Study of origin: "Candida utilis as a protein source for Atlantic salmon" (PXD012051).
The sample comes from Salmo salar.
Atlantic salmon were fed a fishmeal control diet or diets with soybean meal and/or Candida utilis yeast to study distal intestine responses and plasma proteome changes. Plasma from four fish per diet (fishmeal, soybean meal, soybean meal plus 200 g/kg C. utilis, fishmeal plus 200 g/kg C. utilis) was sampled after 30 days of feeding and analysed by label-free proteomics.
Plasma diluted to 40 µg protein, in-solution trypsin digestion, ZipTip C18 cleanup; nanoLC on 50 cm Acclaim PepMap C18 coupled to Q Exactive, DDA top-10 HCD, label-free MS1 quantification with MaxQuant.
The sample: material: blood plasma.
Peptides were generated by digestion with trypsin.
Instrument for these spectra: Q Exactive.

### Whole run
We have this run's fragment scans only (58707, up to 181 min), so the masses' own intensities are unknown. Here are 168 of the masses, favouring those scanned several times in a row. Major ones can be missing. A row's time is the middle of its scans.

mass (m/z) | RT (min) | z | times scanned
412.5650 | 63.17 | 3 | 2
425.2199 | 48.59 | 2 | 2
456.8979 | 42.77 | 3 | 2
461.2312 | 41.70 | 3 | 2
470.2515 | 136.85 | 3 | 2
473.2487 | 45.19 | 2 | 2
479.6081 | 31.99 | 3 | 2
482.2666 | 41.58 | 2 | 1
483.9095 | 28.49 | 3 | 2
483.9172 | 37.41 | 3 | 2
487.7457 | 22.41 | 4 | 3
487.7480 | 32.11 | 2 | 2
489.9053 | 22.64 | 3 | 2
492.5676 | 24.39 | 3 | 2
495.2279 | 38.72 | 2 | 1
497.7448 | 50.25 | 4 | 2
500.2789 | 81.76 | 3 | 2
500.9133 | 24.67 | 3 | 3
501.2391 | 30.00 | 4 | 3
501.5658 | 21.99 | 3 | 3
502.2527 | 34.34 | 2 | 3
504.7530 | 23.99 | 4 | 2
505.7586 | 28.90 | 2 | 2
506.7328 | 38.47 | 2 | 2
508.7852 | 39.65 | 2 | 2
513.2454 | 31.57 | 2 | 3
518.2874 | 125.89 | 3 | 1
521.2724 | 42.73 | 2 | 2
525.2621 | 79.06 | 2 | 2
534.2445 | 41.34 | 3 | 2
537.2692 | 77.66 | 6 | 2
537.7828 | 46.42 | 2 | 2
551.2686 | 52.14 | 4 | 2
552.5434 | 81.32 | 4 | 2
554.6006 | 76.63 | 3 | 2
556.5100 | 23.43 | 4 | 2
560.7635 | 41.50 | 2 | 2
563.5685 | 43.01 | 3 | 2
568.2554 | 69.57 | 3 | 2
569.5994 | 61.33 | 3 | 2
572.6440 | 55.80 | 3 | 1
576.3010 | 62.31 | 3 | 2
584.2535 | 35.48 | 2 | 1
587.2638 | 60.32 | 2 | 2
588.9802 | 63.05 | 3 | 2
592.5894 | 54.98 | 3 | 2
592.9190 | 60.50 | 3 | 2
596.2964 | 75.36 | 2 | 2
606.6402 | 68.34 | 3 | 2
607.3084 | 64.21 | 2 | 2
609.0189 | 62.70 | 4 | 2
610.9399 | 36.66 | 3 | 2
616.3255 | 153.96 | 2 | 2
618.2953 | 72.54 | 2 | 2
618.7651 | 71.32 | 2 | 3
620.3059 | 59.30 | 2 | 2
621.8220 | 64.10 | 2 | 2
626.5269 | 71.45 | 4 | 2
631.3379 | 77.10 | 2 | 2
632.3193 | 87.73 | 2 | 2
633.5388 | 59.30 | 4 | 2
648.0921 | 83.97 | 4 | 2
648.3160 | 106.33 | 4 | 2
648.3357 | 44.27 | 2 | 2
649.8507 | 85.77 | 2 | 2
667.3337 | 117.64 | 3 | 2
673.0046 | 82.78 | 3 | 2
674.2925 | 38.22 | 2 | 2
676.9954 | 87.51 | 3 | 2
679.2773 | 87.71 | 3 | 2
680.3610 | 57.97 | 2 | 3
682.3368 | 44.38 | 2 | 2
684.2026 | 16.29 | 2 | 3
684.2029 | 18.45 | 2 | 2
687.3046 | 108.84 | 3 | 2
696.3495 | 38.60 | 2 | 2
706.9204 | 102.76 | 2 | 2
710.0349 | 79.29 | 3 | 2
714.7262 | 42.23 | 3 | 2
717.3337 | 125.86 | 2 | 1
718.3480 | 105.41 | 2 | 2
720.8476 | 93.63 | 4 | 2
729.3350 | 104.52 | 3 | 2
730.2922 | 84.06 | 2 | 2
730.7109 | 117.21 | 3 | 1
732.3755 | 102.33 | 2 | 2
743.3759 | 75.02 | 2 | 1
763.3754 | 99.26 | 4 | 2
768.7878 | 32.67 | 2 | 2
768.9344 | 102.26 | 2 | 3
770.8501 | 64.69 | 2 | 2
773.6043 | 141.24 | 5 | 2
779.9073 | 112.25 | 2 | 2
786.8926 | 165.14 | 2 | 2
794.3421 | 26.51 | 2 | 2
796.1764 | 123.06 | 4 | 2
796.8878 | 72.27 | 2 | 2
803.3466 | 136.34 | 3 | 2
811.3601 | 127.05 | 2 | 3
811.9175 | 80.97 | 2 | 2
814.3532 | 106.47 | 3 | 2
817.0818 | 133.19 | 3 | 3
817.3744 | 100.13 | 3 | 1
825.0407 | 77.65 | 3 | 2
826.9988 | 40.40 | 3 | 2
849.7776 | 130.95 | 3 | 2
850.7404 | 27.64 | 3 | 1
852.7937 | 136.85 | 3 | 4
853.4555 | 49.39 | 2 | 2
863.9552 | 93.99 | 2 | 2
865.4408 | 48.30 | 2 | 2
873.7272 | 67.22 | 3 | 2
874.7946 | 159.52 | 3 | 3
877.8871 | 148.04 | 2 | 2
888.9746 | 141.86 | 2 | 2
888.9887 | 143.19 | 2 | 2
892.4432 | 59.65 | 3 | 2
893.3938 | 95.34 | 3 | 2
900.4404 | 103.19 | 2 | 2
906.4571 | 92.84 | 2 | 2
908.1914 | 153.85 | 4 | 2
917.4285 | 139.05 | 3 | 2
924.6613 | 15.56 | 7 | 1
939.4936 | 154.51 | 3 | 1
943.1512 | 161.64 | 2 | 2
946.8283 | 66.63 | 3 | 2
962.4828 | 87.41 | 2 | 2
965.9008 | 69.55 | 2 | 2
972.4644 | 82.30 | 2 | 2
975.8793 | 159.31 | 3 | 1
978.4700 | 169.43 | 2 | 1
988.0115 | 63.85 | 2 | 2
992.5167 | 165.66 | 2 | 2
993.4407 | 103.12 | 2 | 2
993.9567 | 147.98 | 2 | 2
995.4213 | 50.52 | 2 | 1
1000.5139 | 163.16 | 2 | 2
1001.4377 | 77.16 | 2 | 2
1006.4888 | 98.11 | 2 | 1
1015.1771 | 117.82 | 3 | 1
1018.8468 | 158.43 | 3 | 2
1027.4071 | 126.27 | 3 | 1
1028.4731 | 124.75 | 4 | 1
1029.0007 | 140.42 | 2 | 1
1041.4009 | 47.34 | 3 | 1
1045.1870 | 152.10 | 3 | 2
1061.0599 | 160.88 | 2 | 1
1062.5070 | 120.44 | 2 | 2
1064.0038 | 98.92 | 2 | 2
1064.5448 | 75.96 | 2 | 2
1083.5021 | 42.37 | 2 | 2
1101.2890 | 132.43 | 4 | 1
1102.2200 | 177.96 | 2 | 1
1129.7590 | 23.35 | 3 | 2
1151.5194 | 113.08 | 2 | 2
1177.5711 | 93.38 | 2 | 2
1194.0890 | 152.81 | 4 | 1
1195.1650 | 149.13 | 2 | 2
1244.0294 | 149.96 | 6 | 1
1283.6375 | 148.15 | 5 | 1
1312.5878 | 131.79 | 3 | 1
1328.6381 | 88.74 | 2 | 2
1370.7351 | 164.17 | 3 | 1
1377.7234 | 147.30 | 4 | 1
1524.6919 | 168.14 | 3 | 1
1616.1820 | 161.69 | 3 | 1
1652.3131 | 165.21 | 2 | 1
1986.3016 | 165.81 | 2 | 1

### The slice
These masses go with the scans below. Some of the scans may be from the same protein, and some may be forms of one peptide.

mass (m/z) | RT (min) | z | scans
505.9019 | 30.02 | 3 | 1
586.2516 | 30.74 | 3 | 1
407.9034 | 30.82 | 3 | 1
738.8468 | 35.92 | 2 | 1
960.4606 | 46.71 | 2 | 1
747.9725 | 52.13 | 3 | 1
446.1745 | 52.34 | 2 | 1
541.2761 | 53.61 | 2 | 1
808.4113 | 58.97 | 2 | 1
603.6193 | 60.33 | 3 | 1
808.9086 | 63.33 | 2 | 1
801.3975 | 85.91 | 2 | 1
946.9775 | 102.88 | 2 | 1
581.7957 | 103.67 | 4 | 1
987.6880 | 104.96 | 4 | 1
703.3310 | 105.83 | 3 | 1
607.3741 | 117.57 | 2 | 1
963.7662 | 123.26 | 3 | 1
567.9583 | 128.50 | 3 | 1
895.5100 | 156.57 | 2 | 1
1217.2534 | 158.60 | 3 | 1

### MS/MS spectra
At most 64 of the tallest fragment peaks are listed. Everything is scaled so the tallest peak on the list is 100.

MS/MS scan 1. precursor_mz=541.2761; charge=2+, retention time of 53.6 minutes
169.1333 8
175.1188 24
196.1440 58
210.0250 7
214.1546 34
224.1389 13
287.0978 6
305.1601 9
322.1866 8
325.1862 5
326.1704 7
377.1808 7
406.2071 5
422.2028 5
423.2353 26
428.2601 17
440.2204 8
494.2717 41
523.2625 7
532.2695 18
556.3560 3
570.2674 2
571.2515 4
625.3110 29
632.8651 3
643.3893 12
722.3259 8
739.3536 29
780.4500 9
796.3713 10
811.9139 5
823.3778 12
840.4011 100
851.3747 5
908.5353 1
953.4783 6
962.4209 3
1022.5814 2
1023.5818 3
Peak labels:
175.1188: y1 +R
322.1866: y2 +F
423.2353: y3 +T
494.2717: y4 +A
625.3110: y5 +M
739.3536: y6 +N
840.4011: y7 +T
953.4783: y8 +I
305.1601: y2-NH3
406.2071: y3-NH3
722.3259: y6-NH3
823.3778: y7-NH3
224.1389: b2-H2O
325.1862: b3-H2O
326.1704: b3-NH3
570.2674: b5-H2O
571.2515: b5-NH3
214.1546: a2
532.2695: precursor-H2O^2
Best hit: QITNMATFR [0.99]
From: Alpha-amylase (LOC100136478, A0ABM3EGJ1)

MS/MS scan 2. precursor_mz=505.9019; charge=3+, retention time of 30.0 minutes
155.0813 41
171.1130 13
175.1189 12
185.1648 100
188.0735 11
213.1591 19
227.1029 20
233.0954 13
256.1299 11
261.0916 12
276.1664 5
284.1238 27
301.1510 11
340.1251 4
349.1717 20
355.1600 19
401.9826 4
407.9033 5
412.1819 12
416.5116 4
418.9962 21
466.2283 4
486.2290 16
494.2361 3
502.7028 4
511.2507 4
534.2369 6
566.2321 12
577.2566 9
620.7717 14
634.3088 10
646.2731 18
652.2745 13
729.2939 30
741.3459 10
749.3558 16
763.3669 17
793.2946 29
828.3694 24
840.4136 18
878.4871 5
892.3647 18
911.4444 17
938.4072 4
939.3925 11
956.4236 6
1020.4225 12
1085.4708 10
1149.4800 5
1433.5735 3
Peak labels:
349.1717: y3 +SDK
486.2290: y4 +H
793.2946: y6 +M(ox)C(cam)
892.3647: y7 +V
1020.4225: y8 +Q
1149.4800: y9 +E
652.2745: y11^2 +GP
213.1591: b2 +LV
729.2939: y6-CH4SO
828.3694: y7-CH4SO
956.4236: y8-CH4SO
1085.4708: y9-CH4SO
566.2321: y9-H2O^2
185.1648: a2
284.1238: GPE internal
340.1251: HSD internal
355.1600: PEQ internal
412.1819: GPEQ internal
Best hit: LVGPEQVM(ox)C(cam)HSDK [0.99]
From: Complement factor H-like (LOC106598656, A0ABM3EHC4)

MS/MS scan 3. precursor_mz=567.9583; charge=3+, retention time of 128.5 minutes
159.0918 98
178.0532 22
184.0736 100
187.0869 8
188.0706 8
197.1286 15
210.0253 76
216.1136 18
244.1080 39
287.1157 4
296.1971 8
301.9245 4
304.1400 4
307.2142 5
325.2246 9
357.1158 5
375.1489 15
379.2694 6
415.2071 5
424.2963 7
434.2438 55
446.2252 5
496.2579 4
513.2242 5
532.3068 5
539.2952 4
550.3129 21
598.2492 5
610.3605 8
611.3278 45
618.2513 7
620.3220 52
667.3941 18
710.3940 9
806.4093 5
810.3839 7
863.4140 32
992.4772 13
Peak labels:
434.2438: y4
620.3220: y5 +W
806.4093: y6 +W
863.4140: y7 +G
992.4772: y8 +E
287.1157: b2 +(carb)-GW
415.2071: b3 +K
611.3278: b5 +PV
710.3940: b6 +V
197.1286: PV internal
216.1136: GW-CO internal
244.1080: GW internal
296.1971: PVV internal
325.2246: KPV internal
375.1489: WGM internal
159.0918: immonium W
Best hit: (carb)-GWKPVVEGWWGMVK [0.80]; else GWK(carb)PVVEGWWGMVK [0.10]
Too few site-determining ions to place the modification firmly.
From: Complement factor H-like (LOC106598656, A0ABM3EHC4)

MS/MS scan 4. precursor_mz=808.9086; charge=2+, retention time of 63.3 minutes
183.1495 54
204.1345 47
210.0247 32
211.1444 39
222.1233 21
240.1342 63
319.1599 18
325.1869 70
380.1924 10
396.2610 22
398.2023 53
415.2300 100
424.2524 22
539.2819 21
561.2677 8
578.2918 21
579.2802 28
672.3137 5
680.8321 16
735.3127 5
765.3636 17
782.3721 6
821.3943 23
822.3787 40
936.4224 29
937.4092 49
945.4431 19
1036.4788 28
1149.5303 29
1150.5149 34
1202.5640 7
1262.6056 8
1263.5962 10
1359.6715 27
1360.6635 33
Peak labels:
204.1345: y2 +GK
415.2300: y4 +PN
578.2918: y5 +Y
821.3943: y7 +GW
936.4224: y8 +N(deam)
1149.5303: y10 +NV
1262.6056: y11 +L
1359.6715: y12 +P
398.2023: y4-NH3
561.2677: y5-NH3
240.1342: b2-H2O
183.1495: PL-CO internal
211.1444: PL internal
325.1869: PLN internal
424.2524: PLNV internal
539.2819: PLNVN(deam) internal
1360.6635: y12+i
Best hit: EKPLNVN(deam)GWYPNGK [0.85]
From: Complement factor H-like (LOC106598656, A0ABM3EHC4)

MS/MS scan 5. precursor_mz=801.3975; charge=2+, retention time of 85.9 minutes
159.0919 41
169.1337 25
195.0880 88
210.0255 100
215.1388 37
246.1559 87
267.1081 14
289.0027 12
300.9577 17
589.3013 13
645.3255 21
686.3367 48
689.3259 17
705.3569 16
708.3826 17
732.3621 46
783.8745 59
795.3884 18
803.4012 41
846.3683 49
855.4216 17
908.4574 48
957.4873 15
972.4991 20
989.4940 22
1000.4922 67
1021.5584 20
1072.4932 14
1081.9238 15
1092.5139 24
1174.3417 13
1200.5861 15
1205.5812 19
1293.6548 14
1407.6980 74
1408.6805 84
Peak labels:
246.1559: y2 +AR
795.3884: y6
1021.5584: y8 +IL
1293.6548: y12
1407.6980: y14 +GG
195.0880: b2 +GH
908.4574: b11
159.0919: immonium W
Best hit: GHGGGGSAILTFWDAR [0.90]
From: Alpha-amylase (LOC100136478, A0ABM3EGJ1)

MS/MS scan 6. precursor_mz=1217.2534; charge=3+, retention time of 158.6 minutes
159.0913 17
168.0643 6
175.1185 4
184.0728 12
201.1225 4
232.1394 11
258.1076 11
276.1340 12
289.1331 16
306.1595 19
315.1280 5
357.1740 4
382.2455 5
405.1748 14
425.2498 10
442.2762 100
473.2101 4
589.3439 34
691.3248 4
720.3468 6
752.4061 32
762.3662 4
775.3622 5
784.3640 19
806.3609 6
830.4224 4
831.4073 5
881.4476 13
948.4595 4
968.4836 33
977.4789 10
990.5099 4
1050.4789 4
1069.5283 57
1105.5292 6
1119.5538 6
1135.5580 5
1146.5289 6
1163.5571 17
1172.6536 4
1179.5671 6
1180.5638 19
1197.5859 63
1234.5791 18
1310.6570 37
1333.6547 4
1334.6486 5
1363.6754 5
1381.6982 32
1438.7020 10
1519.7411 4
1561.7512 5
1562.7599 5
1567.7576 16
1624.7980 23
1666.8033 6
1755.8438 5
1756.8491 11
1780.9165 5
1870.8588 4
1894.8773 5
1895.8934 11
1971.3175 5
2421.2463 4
Peak labels:
175.1185: y1 +R
232.1394: y2 +G
442.2762: y4 +PL
589.3439: y5 +F
752.4061: y6 +Y
881.4476: y7 +E
968.4836: y8 +S
1069.5283: y9 +T
1197.5859: y10 +Q
1381.6982: y12 +AI
1624.7980: y15 +GGE
1755.8438: y16 +M
1870.8588: y17 +D
806.3609: b7
1050.4789: b9 +PF
1163.5571: b10 +I
1438.7020: b12 +FQ
784.3640: b13^2 +E
1666.8033: b14 +V
1894.8773: b16 +ID
425.2498: y4-NH3
1179.5671: y10-H2O
1180.5638: y10-NH3
1363.6754: y12-H2O
1146.5289: b10-NH3
775.3622: b13-H2O^2
306.1595: a2
1135.5580: a10
258.1076: QE internal
276.1340: FQ internal
315.1280: GGEA internal
357.1740: QEV internal
405.1748: FQE internal
159.0913: immonium W
1756.8491: y16+i
1895.8934: b16+i
Best hit: WFN(deam)GGSRPFIFQEVIDMGGEAIQTSEYFPLGR [0.60]; else WFNGGSR(cit)PFIFQEVIDMGGEAIQTSEYFPLGR [0.35]
Too few site-determining ions to place the modification firmly.
From: Alpha-amylase (LOC100136478, A0ABM3EGJ1)

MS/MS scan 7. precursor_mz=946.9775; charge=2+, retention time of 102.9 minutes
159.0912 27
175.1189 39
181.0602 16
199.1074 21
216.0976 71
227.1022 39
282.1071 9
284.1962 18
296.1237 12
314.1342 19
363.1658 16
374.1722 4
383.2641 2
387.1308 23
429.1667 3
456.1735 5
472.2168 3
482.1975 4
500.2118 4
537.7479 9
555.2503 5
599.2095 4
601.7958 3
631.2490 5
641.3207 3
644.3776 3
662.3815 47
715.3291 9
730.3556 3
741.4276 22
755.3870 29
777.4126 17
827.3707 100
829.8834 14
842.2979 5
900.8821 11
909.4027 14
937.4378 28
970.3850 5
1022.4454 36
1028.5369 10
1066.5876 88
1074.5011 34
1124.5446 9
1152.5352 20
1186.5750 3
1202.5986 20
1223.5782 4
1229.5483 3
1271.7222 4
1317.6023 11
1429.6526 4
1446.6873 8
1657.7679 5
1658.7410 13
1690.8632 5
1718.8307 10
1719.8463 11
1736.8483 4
Peak labels: no assignments
Best hit: unknown

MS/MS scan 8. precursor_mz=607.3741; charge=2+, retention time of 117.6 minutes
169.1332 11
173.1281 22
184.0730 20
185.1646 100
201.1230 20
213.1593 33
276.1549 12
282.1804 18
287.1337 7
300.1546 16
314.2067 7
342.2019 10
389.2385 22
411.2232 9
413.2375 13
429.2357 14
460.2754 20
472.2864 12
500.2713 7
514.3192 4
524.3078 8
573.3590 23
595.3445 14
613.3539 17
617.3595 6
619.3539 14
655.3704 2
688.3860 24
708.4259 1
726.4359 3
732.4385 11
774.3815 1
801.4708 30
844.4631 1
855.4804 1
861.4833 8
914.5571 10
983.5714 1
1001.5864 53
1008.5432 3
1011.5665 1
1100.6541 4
Peak labels:
276.1549: y2 +EK
389.2385: y3 +L
460.2754: y4 +A
573.3590: y5 +L
688.3860: y6 +D
801.4708: y7 +L
914.5571: y8 +L
1001.5864: y9 +S
1100.6541: y10 +V
213.1593: b2 +LV
983.5714: y9-H2O
282.1804: b3-H2O
185.1646: a2
173.1281: SL-CO internal
201.1230: SL internal
300.1546: DLA internal
314.2067: SLL internal
342.2019: LLD internal
413.2375: LDLA internal
429.2357: SLLD internal
Best hit: LVSLLDLALEK [0.99]
From: Alpha-amylase (LOC100136478, A0ABM3EGJ1)

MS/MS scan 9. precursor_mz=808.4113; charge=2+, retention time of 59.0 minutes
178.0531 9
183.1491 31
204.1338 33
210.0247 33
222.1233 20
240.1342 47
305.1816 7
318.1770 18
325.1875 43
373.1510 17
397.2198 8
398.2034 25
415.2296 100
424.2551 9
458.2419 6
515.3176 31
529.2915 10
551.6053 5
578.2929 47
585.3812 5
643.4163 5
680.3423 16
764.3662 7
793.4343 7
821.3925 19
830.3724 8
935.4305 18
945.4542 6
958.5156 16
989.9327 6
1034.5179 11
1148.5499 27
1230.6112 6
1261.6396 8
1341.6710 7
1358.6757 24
Against scan 4, this peptide measures about 0.99 Da lighter. The peaks in common include scan 4's y2, y4, y5 and y7. Moved by the same mass: that scan's y8 to 935.4305, y10 to 1148.5499, y12 to 1358.6757.
Peak labels:
204.1338: y2 +GK
318.1770: y3 +N
415.2296: y4 +P
578.2929: y5 +Y
764.3662: y6 +W
821.3925: y7 +G
935.4305: y8 +N
1034.5179: y9 +V
1148.5499: y10 +N
1261.6396: y11 +L
1358.6757: y12 +P
397.2198: y4-H2O
398.2034: y4-NH3
1341.6710: y12-NH3
240.1342: b2-H2O
325.1875: PLN internal
424.2551: PLNV internal
Best hit: EKPLNVNGWYPNGK [0.99]
From: Complement factor H-like (LOC106598656, A0ABM3EHC4)

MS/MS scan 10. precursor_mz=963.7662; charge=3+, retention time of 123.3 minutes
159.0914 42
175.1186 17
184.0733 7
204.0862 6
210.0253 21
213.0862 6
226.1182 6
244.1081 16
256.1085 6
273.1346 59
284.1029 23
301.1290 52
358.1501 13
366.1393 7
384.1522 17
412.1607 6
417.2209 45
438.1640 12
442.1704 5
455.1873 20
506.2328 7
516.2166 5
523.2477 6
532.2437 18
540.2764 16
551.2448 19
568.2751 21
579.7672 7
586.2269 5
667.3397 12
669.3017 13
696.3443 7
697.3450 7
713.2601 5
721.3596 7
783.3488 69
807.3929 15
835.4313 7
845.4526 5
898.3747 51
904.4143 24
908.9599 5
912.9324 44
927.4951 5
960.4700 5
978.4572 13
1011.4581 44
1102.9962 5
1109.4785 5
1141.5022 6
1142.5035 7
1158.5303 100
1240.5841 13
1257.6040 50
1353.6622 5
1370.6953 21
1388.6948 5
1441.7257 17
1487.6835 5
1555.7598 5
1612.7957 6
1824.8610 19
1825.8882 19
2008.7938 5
Peak labels:
175.1186: y1 +R
417.2209: y3 +NQ
532.2437: y4 +D
669.3017: y5 +H
783.3488: y6 +N
898.3747: y7 +D
1011.4581: y8 +I
506.2328: y8^2
1158.5303: y9 +F
579.7672: y9^2
1257.6040: y10 +V
1441.7257: y12 +AL
721.3596: y12^2
1555.7598: y13 +N
1824.8610: y16 +PDG
912.9324: y16^2
978.4572: y17^2 +M
301.1290: b2 +NW
358.1501: b3 +G
1141.5022: y9-NH3
1353.6622: y11-NH3
904.4143: y16-NH3^2
284.1029: b2-NH3
713.2601: b6-NH3
273.1346: a2
213.0862: PD internal
244.1081: WG internal
384.1522: PDGN internal
455.1873: PDGNA internal
568.2751: PDGNAL internal
159.0914: immonium W
1142.5035: y9-NH3+i
Best hit: NWGEGWGFMPDGNALVFIDNHDNQR [0.99]
From: Alpha-amylase (LOC100136478, A0ABM3EGJ1)

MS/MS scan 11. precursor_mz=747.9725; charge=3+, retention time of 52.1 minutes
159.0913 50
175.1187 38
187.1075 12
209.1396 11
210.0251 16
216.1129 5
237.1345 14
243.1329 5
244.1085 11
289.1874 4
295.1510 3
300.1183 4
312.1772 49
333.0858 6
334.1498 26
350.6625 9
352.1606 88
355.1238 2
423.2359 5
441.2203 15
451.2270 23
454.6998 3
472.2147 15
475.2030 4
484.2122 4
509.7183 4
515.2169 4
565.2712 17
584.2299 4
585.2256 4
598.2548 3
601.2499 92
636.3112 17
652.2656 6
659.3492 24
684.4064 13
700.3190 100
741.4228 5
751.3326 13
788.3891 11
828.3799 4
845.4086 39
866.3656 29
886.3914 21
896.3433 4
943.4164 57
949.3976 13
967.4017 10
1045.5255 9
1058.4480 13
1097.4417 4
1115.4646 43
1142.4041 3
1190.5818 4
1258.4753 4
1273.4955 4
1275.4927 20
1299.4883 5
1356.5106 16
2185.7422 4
Peak labels:
175.1187: y1 +R
312.1772: y2 +H
441.2203: y3 +E
601.2499: y4 +C(cam)
700.3190: y5 +V
350.6625: y5^2
886.3914: y6 +W
943.4164: y7 +G
472.2147: y7^2
1058.4480: y8 +D
1115.4646: y9 +G
1275.4927: y10 +C(cam)
896.3433: y15^2
352.1606: b3 +DVH
451.2270: b4 +V
565.2712: b5 +N
636.3112: b6 +A
751.3326: b7 +D
866.3656: b8 +D
967.4017: b9 +T
484.2122: b9^2
1299.4883: b12 +C(cam)GD
1356.5106: b13 +G
295.1510: y2-NH3
584.2299: y4-NH3
1258.4753: y10-NH3
334.1498: b3-H2O
949.3976: b9-H2O
475.2030: b9-H2O^2
187.1075: a2
423.2359: a4
209.1396: VH-CO internal
216.1129: GW-CO internal
237.1345: VH internal
244.1085: GW internal
333.0858: C(cam)GD internal
159.0913: immonium W
Best hit: DVHVNADDTC(cam)GDGWVC(cam)EHR [0.99]
From: Alpha-amylase (LOC100136478, A0ABM3EGJ1)

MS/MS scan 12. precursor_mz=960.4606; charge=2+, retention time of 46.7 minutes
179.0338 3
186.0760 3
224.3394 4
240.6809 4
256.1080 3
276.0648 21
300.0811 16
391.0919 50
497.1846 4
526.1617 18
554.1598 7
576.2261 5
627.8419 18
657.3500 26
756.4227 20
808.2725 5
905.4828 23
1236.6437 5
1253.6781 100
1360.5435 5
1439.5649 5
Peak labels:
657.3500: y5
756.4227: y6 +V
1253.6781: y11
276.0648: b2 +DC(cam)
391.0919: b3 +D
554.1598: b4 +Y
1236.6437: y11-NH3
526.1617: a4
Best hit: DC(cam)DYLPTGNKVPRPC(cam)K [0.90]
From: Kininogen (LOC106584303, A0A1S3PBB7)

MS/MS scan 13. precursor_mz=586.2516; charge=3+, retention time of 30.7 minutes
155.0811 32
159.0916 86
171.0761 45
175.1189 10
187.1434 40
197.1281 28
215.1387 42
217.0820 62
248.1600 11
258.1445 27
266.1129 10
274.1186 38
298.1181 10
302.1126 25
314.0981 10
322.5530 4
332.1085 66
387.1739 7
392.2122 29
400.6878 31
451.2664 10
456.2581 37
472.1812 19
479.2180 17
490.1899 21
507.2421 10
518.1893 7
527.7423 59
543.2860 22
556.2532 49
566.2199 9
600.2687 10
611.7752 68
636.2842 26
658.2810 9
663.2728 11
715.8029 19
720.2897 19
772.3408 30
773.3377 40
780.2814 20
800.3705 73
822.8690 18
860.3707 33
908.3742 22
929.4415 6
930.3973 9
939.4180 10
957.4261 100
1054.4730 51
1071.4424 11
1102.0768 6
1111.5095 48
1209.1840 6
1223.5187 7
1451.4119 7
Peak labels:
248.1600: y2 +TK
392.2122: y4 +GS
507.2421: y5 +D
636.2842: y6 +E
773.3377: y7 +H
387.1739: y7^2
860.3707: y8 +S
957.4261: y9 +P
479.2180: y9^2
1054.4730: y10 +P
527.7423: y10^2
1111.5095: y11 +G
556.2532: y11^2
217.0820: b2 +TD
332.1085: b3 +D
518.1893: b4 +W
159.0916: y3-H2O^2
939.4180: y9-H2O
611.7752: y12-NH3^2
314.0981: b3-H2O
490.1899: a4
155.0811: GP internal
274.1186: DW-CO internal
302.1126: DW internal
566.2199: PSHED internal
663.2728: PPSHED internal
Best hit: TDDWQGPPSHEDGSTK [0.99]
From: Alpha-amylase (LOC100136478, A0ABM3EGJ1)

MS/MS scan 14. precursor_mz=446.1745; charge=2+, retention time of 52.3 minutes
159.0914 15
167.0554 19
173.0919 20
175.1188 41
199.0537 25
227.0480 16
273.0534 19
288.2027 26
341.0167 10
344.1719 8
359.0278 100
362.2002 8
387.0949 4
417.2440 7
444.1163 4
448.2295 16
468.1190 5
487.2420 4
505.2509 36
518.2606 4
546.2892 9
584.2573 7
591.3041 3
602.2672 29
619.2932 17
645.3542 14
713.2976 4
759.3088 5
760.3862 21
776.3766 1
Peak labels:
175.1188: y1 +R
448.2295: y3 +SW
505.2509: y4 +G
619.2932: y5 +N
273.0534: b2 +C(pyrocam)E
387.0949: b3 +N
444.1163: b4 +G
344.1719: y2-NH3
487.2420: y4-H2O
602.2672: y5-NH3
159.0914: immonium W
Best hit: C(pyrocam)ENGSWR [0.75]
From: Complement factor H-like (LOC106598656, A0ABM3EHC4), if the peptide is right

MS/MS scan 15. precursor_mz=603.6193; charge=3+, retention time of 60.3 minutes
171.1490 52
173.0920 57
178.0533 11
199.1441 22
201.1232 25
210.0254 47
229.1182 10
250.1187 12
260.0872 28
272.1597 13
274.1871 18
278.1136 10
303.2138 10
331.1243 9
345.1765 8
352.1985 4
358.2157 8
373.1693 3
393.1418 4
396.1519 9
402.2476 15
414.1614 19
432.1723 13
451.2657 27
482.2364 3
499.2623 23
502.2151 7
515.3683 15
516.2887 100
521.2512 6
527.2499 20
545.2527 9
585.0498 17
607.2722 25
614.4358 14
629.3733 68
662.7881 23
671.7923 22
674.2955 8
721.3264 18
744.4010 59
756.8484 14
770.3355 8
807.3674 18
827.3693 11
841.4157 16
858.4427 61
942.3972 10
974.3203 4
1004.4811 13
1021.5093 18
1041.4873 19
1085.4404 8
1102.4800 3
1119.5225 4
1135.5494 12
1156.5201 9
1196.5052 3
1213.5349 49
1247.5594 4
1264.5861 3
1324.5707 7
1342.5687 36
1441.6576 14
Peak labels:
274.1871: y2 +VR
402.2476: y3 +Q
516.2887: y4 +N
629.3733: y5 +I
744.4010: y6 +D
858.4427: y7 +N
1021.5093: y8 +Y
1135.5494: y9 +N
1264.5861: y10 +E
173.0920: b2 +TA
432.1723: b5 +SGD
545.2527: b6 +I
674.2955: b7 +E
499.2623: y4-NH3
841.4157: y7-NH3
1004.4811: y8-NH3
1247.5594: y10-NH3
414.1614: b5-H2O
527.2499: b6-H2O
770.3355: b8-H2O
201.1232: DI-CO internal
229.1182: DI internal
250.1187: NY-CO internal
260.0872: SGD internal
278.1136: NY internal
331.1243: ASGD internal
373.1693: SGDI internal
393.1418: YND internal
Best hit: TASGDIENYNDINQVR [0.99]
From: Alpha-amylase (LOC100136478, A0ABM3EGJ1)

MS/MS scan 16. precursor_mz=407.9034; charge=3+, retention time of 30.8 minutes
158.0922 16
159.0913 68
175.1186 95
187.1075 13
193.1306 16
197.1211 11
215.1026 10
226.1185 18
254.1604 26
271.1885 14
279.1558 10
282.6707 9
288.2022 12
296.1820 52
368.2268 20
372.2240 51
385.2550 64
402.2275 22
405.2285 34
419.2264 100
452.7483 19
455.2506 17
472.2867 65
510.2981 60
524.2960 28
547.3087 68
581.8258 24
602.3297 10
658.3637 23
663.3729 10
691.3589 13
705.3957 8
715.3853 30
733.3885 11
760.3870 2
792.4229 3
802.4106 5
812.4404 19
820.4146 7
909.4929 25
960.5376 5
Peak labels:
175.1186: y1 +R
288.2022: y2 +L
385.2550: y3 +P
193.1306: y3^2
472.2867: y4 +S
658.3637: y5 +W
715.3853: y6 +G
812.4404: y7 +P
909.4929: y8 +P
455.2506: y8^2
254.1604: b4^2
282.6707: b5^2 +G
419.2264: b7^2 +WS
524.2960: b9^2 +PL
158.0922: y1-NH3
368.2268: y3-NH3
296.1820: b2-NH3
197.1211: b3-NH3^2
547.3087: b5-NH3
733.3885: b6-NH3
820.4146: b7-NH3
402.2275: precursor-NH3^3
159.0913: immonium W
Best hit: RRPPGWSPLR [0.99]
From: Kininogen (LOC106584303, A0A1S3PBB7)

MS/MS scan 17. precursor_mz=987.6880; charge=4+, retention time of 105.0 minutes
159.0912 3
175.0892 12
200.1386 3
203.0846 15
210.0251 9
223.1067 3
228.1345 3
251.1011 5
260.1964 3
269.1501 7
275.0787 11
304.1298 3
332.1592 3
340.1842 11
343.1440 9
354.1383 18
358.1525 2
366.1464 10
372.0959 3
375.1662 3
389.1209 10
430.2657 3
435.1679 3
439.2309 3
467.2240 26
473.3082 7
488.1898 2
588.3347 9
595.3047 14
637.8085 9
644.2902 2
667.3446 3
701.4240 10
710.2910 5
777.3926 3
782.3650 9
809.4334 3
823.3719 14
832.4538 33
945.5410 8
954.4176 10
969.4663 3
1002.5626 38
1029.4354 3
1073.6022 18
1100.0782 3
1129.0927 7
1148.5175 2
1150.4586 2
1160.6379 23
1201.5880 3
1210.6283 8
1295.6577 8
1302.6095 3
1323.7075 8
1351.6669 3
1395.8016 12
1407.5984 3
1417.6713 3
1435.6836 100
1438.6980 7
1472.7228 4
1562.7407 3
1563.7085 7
Peak labels:
1150.4586: y22^2
275.0787: b2 +C(cam)N
389.1209: b3 +N
488.1898: b4 +V
200.1386: y2-H2O
372.0959: b3-NH3
Best hit: C(cam)NNVGVNIYVDAVINHMC(cam)GAGGGEGTHSTC(cam)GTYFNAK with an M+3 precursor [0.55]
From: Alpha-amylase (LOC100136478, A0ABM3EGJ1), if the peptide is right

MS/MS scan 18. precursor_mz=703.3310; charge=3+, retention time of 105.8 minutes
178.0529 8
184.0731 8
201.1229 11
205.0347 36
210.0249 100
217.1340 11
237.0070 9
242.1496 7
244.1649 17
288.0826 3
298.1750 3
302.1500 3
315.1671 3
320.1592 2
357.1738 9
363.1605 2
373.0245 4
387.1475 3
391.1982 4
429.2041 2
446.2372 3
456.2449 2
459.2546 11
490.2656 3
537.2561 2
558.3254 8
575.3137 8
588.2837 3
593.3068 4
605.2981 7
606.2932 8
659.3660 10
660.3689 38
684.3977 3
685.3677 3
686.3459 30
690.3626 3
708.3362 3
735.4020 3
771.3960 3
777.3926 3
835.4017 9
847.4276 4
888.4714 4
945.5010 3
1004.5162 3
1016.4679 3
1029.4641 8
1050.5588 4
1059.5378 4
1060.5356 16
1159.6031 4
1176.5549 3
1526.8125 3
Peak labels:
446.2372: y4
593.3068: y5 +F
708.3362: y6 +D
1029.4641: y9 +SSF
1176.5549: y10 +F
835.4017: b7
315.1671: y3-NH3
429.2041: y4-NH3
Best hit: KM(ox)DFPSIPFSSFDFNQGK [0.90]
From: Alpha-amylase (LOC100136478, A0ABM3EGJ1)

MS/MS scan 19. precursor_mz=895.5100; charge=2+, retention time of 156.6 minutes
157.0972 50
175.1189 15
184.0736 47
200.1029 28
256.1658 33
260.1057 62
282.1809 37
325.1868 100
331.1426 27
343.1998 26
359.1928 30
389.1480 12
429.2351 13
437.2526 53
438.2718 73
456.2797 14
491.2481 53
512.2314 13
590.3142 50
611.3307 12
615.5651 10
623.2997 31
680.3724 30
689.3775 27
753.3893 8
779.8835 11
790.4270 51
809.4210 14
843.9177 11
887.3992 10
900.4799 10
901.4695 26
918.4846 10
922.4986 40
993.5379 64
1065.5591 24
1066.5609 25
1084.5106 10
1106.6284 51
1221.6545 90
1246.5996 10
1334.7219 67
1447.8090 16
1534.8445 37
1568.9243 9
Peak labels:
175.1189: y1 +R
437.2526: y3 +YV
680.3724: y5 +KD
809.4210: y6 +E
922.4986: y7 +L
993.5379: y8 +A
1106.6284: y9 +L
1221.6545: y10 +D
611.3307: y10^2
1334.7219: y11 +L
1447.8090: y12 +L
1534.8445: y13 +S
157.0972: b1 +(carb)-L
256.1658: b2 +V
343.1998: b3 +S
456.2797: b4 +L
325.1868: b3-H2O
438.2718: b4-H2O
429.2351: SLLD internal
Best hit: (carb)-LVSLLDLALEKDYVR [0.90]
From: Alpha-amylase (LOC100136478, A0ABM3EGJ1)

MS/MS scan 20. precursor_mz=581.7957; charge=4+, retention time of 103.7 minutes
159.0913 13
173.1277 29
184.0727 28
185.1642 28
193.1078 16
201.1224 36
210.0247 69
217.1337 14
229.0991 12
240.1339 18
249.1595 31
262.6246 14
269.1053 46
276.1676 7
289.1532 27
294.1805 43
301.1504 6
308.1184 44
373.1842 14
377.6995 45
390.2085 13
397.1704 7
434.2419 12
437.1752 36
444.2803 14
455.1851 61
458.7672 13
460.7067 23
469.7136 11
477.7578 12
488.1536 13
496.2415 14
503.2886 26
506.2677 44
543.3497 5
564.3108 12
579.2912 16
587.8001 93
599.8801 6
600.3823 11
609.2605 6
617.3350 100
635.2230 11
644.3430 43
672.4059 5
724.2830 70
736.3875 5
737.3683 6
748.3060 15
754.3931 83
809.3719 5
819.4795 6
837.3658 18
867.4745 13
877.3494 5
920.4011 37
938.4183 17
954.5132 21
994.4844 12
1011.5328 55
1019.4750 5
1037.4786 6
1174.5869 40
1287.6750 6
Peak labels:
276.1676: y2 +TR
390.2085: y3 +N
503.2886: y4 +L
617.3350: y5 +N
754.3931: y6 +H
377.6995: y6^2
867.4745: y7 +L
434.2419: y7^2
954.5132: y8 +S
477.7578: y8^2
1011.5328: y9 +G
506.2677: y9^2
1174.5869: y10 +Y
587.8001: y10^2
1287.6750: y11 +I
644.3430: y11^2
269.1053: b2 +HM
455.1851: b3 +W
609.2605: b5 +PG
724.2830: b6 +D
837.3658: b7 +L
938.4183: b8 +T
469.7136: b8^2
1037.4786: b9 +V
373.1842: y3-NH3
736.3875: y6-H2O
737.3683: y6-NH3
579.2912: y10-NH3^2
437.1752: b3-H2O
920.4011: b8-H2O
460.7067: b8-H2O^2
1019.4750: b9-H2O
809.3719: a7
173.1277: TV-CO internal
201.1224: TV internal
159.0913: immonium W
Best hit: HMWPGDLTVIYGSLHNLNTR [0.99]
From: Alpha-amylase (LOC100136478, A0ABM3EGJ1)

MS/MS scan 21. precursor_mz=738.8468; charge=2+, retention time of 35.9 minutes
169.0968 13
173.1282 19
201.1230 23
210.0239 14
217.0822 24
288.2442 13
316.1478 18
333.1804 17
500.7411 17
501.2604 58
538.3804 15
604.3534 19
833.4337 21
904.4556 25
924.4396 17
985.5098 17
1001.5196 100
Peak labels:
604.3534: y4
833.4337: y7 +GGD
904.4556: y8 +A
1001.5196: y9 +P
501.2604: y9^2
201.1230: b2 +VT
316.1478: b3 +D
173.1282: a2
169.0968: PA internal
217.0822: TD internal
Best hit: VTDC(cam)PAGGDKVW(ox)R [0.65]
From: Kininogen (LOC106584303, A0A1S3PBB7), if the peptide is right

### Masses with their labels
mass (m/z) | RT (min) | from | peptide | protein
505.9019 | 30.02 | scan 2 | LVGPEQVM(ox)C(cam)HSDK | Complement factor H-like (A0ABM3EHC4)
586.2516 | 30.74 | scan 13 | TDDWQGPPSHEDGSTK | Alpha-amylase (A0ABM3EGJ1)
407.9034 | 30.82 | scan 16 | RRPPGWSPLR | LOC106584303
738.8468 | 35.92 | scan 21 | VTDC(cam)PAGGDKVW(ox)R (uncertain) | LOC106584303, if the peptide is right
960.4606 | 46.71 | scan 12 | DC(cam)DYLPTGNKVPRPC(cam)K | LOC106584303
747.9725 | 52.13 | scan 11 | DVHVNADDTC(cam)GDGWVC(cam)EHR | Alpha-amylase (A0ABM3EGJ1)
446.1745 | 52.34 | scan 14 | C(pyrocam)ENGSWR (uncertain) | Complement factor H-like (A0ABM3EHC4), if the peptide is right
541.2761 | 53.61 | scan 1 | QITNMATFR | Alpha-amylase (A0ABM3EGJ1)
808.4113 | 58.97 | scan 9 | EKPLNVNGWYPNGK | Complement factor H-like (A0ABM3EHC4)
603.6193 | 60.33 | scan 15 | TASGDIENYNDINQVR | Alpha-amylase (A0ABM3EGJ1)
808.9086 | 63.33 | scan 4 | EKPLNVN(deam)GWYPNGK | Complement factor H-like (A0ABM3EHC4)
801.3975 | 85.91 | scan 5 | GHGGGGSAILTFWDAR | Alpha-amylase (A0ABM3EGJ1)
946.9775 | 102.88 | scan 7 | unassigned | -
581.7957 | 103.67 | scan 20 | HMWPGDLTVIYGSLHNLNTR | Alpha-amylase (A0ABM3EGJ1)
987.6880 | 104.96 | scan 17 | C(cam)NNVGVNIYVDAVINHMC(cam)GAGGGEGTHSTC(cam)GTYFNAK with an M+3 precursor (uncertain) | Alpha-amylase (A0ABM3EGJ1), if the peptide is right
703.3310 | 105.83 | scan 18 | KM(ox)DFPSIPFSSFDFNQGK | Alpha-amylase (A0ABM3EGJ1)
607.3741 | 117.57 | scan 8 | LVSLLDLALEK | Alpha-amylase (A0ABM3EGJ1)
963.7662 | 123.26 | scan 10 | NWGEGWGFMPDGNALVFIDNHDNQR | Alpha-amylase (A0ABM3EGJ1)
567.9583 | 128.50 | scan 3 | (carb)-GWKPVVEGWWGMVK (site uncertain) | Complement factor H-like (A0ABM3EHC4)
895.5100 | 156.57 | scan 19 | (carb)-LVSLLDLALEKDYVR | Alpha-amylase (A0ABM3EGJ1)
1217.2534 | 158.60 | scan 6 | WFN(deam)GGSRPFIFQEVIDMGGEAIQTSEYFPLGR (site uncertain) | Alpha-amylase (A0ABM3EGJ1)

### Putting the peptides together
- Scans 1, 5, 6, 8, 10, 11, 13, 15, 18, 19 and 20: 11 peptides of Alpha-amylase (LOC100136478, A0ABM3EGJ1). These scans cover residues 139-156, 159-174, 178-192, 217-268, 295-335, 363-397 and 400-408 of its 506 residues. Scan 17 may belong here too.
- Scans 2, 3, 4 and 9: 3 peptides of Complement factor H-like (LOC106598656, A0ABM3EHC4). These scans cover residues 66-79, 107-120 and 1258-1270 of its 1299 residues. Scan 14 may belong here too.
- Scans 12 and 16: 2 peptides of Kininogen (LOC106584303, A0A1S3PBB7). These scans cover residues 101-116 and 267-276 of its 375 residues. Scan 21 may belong here too.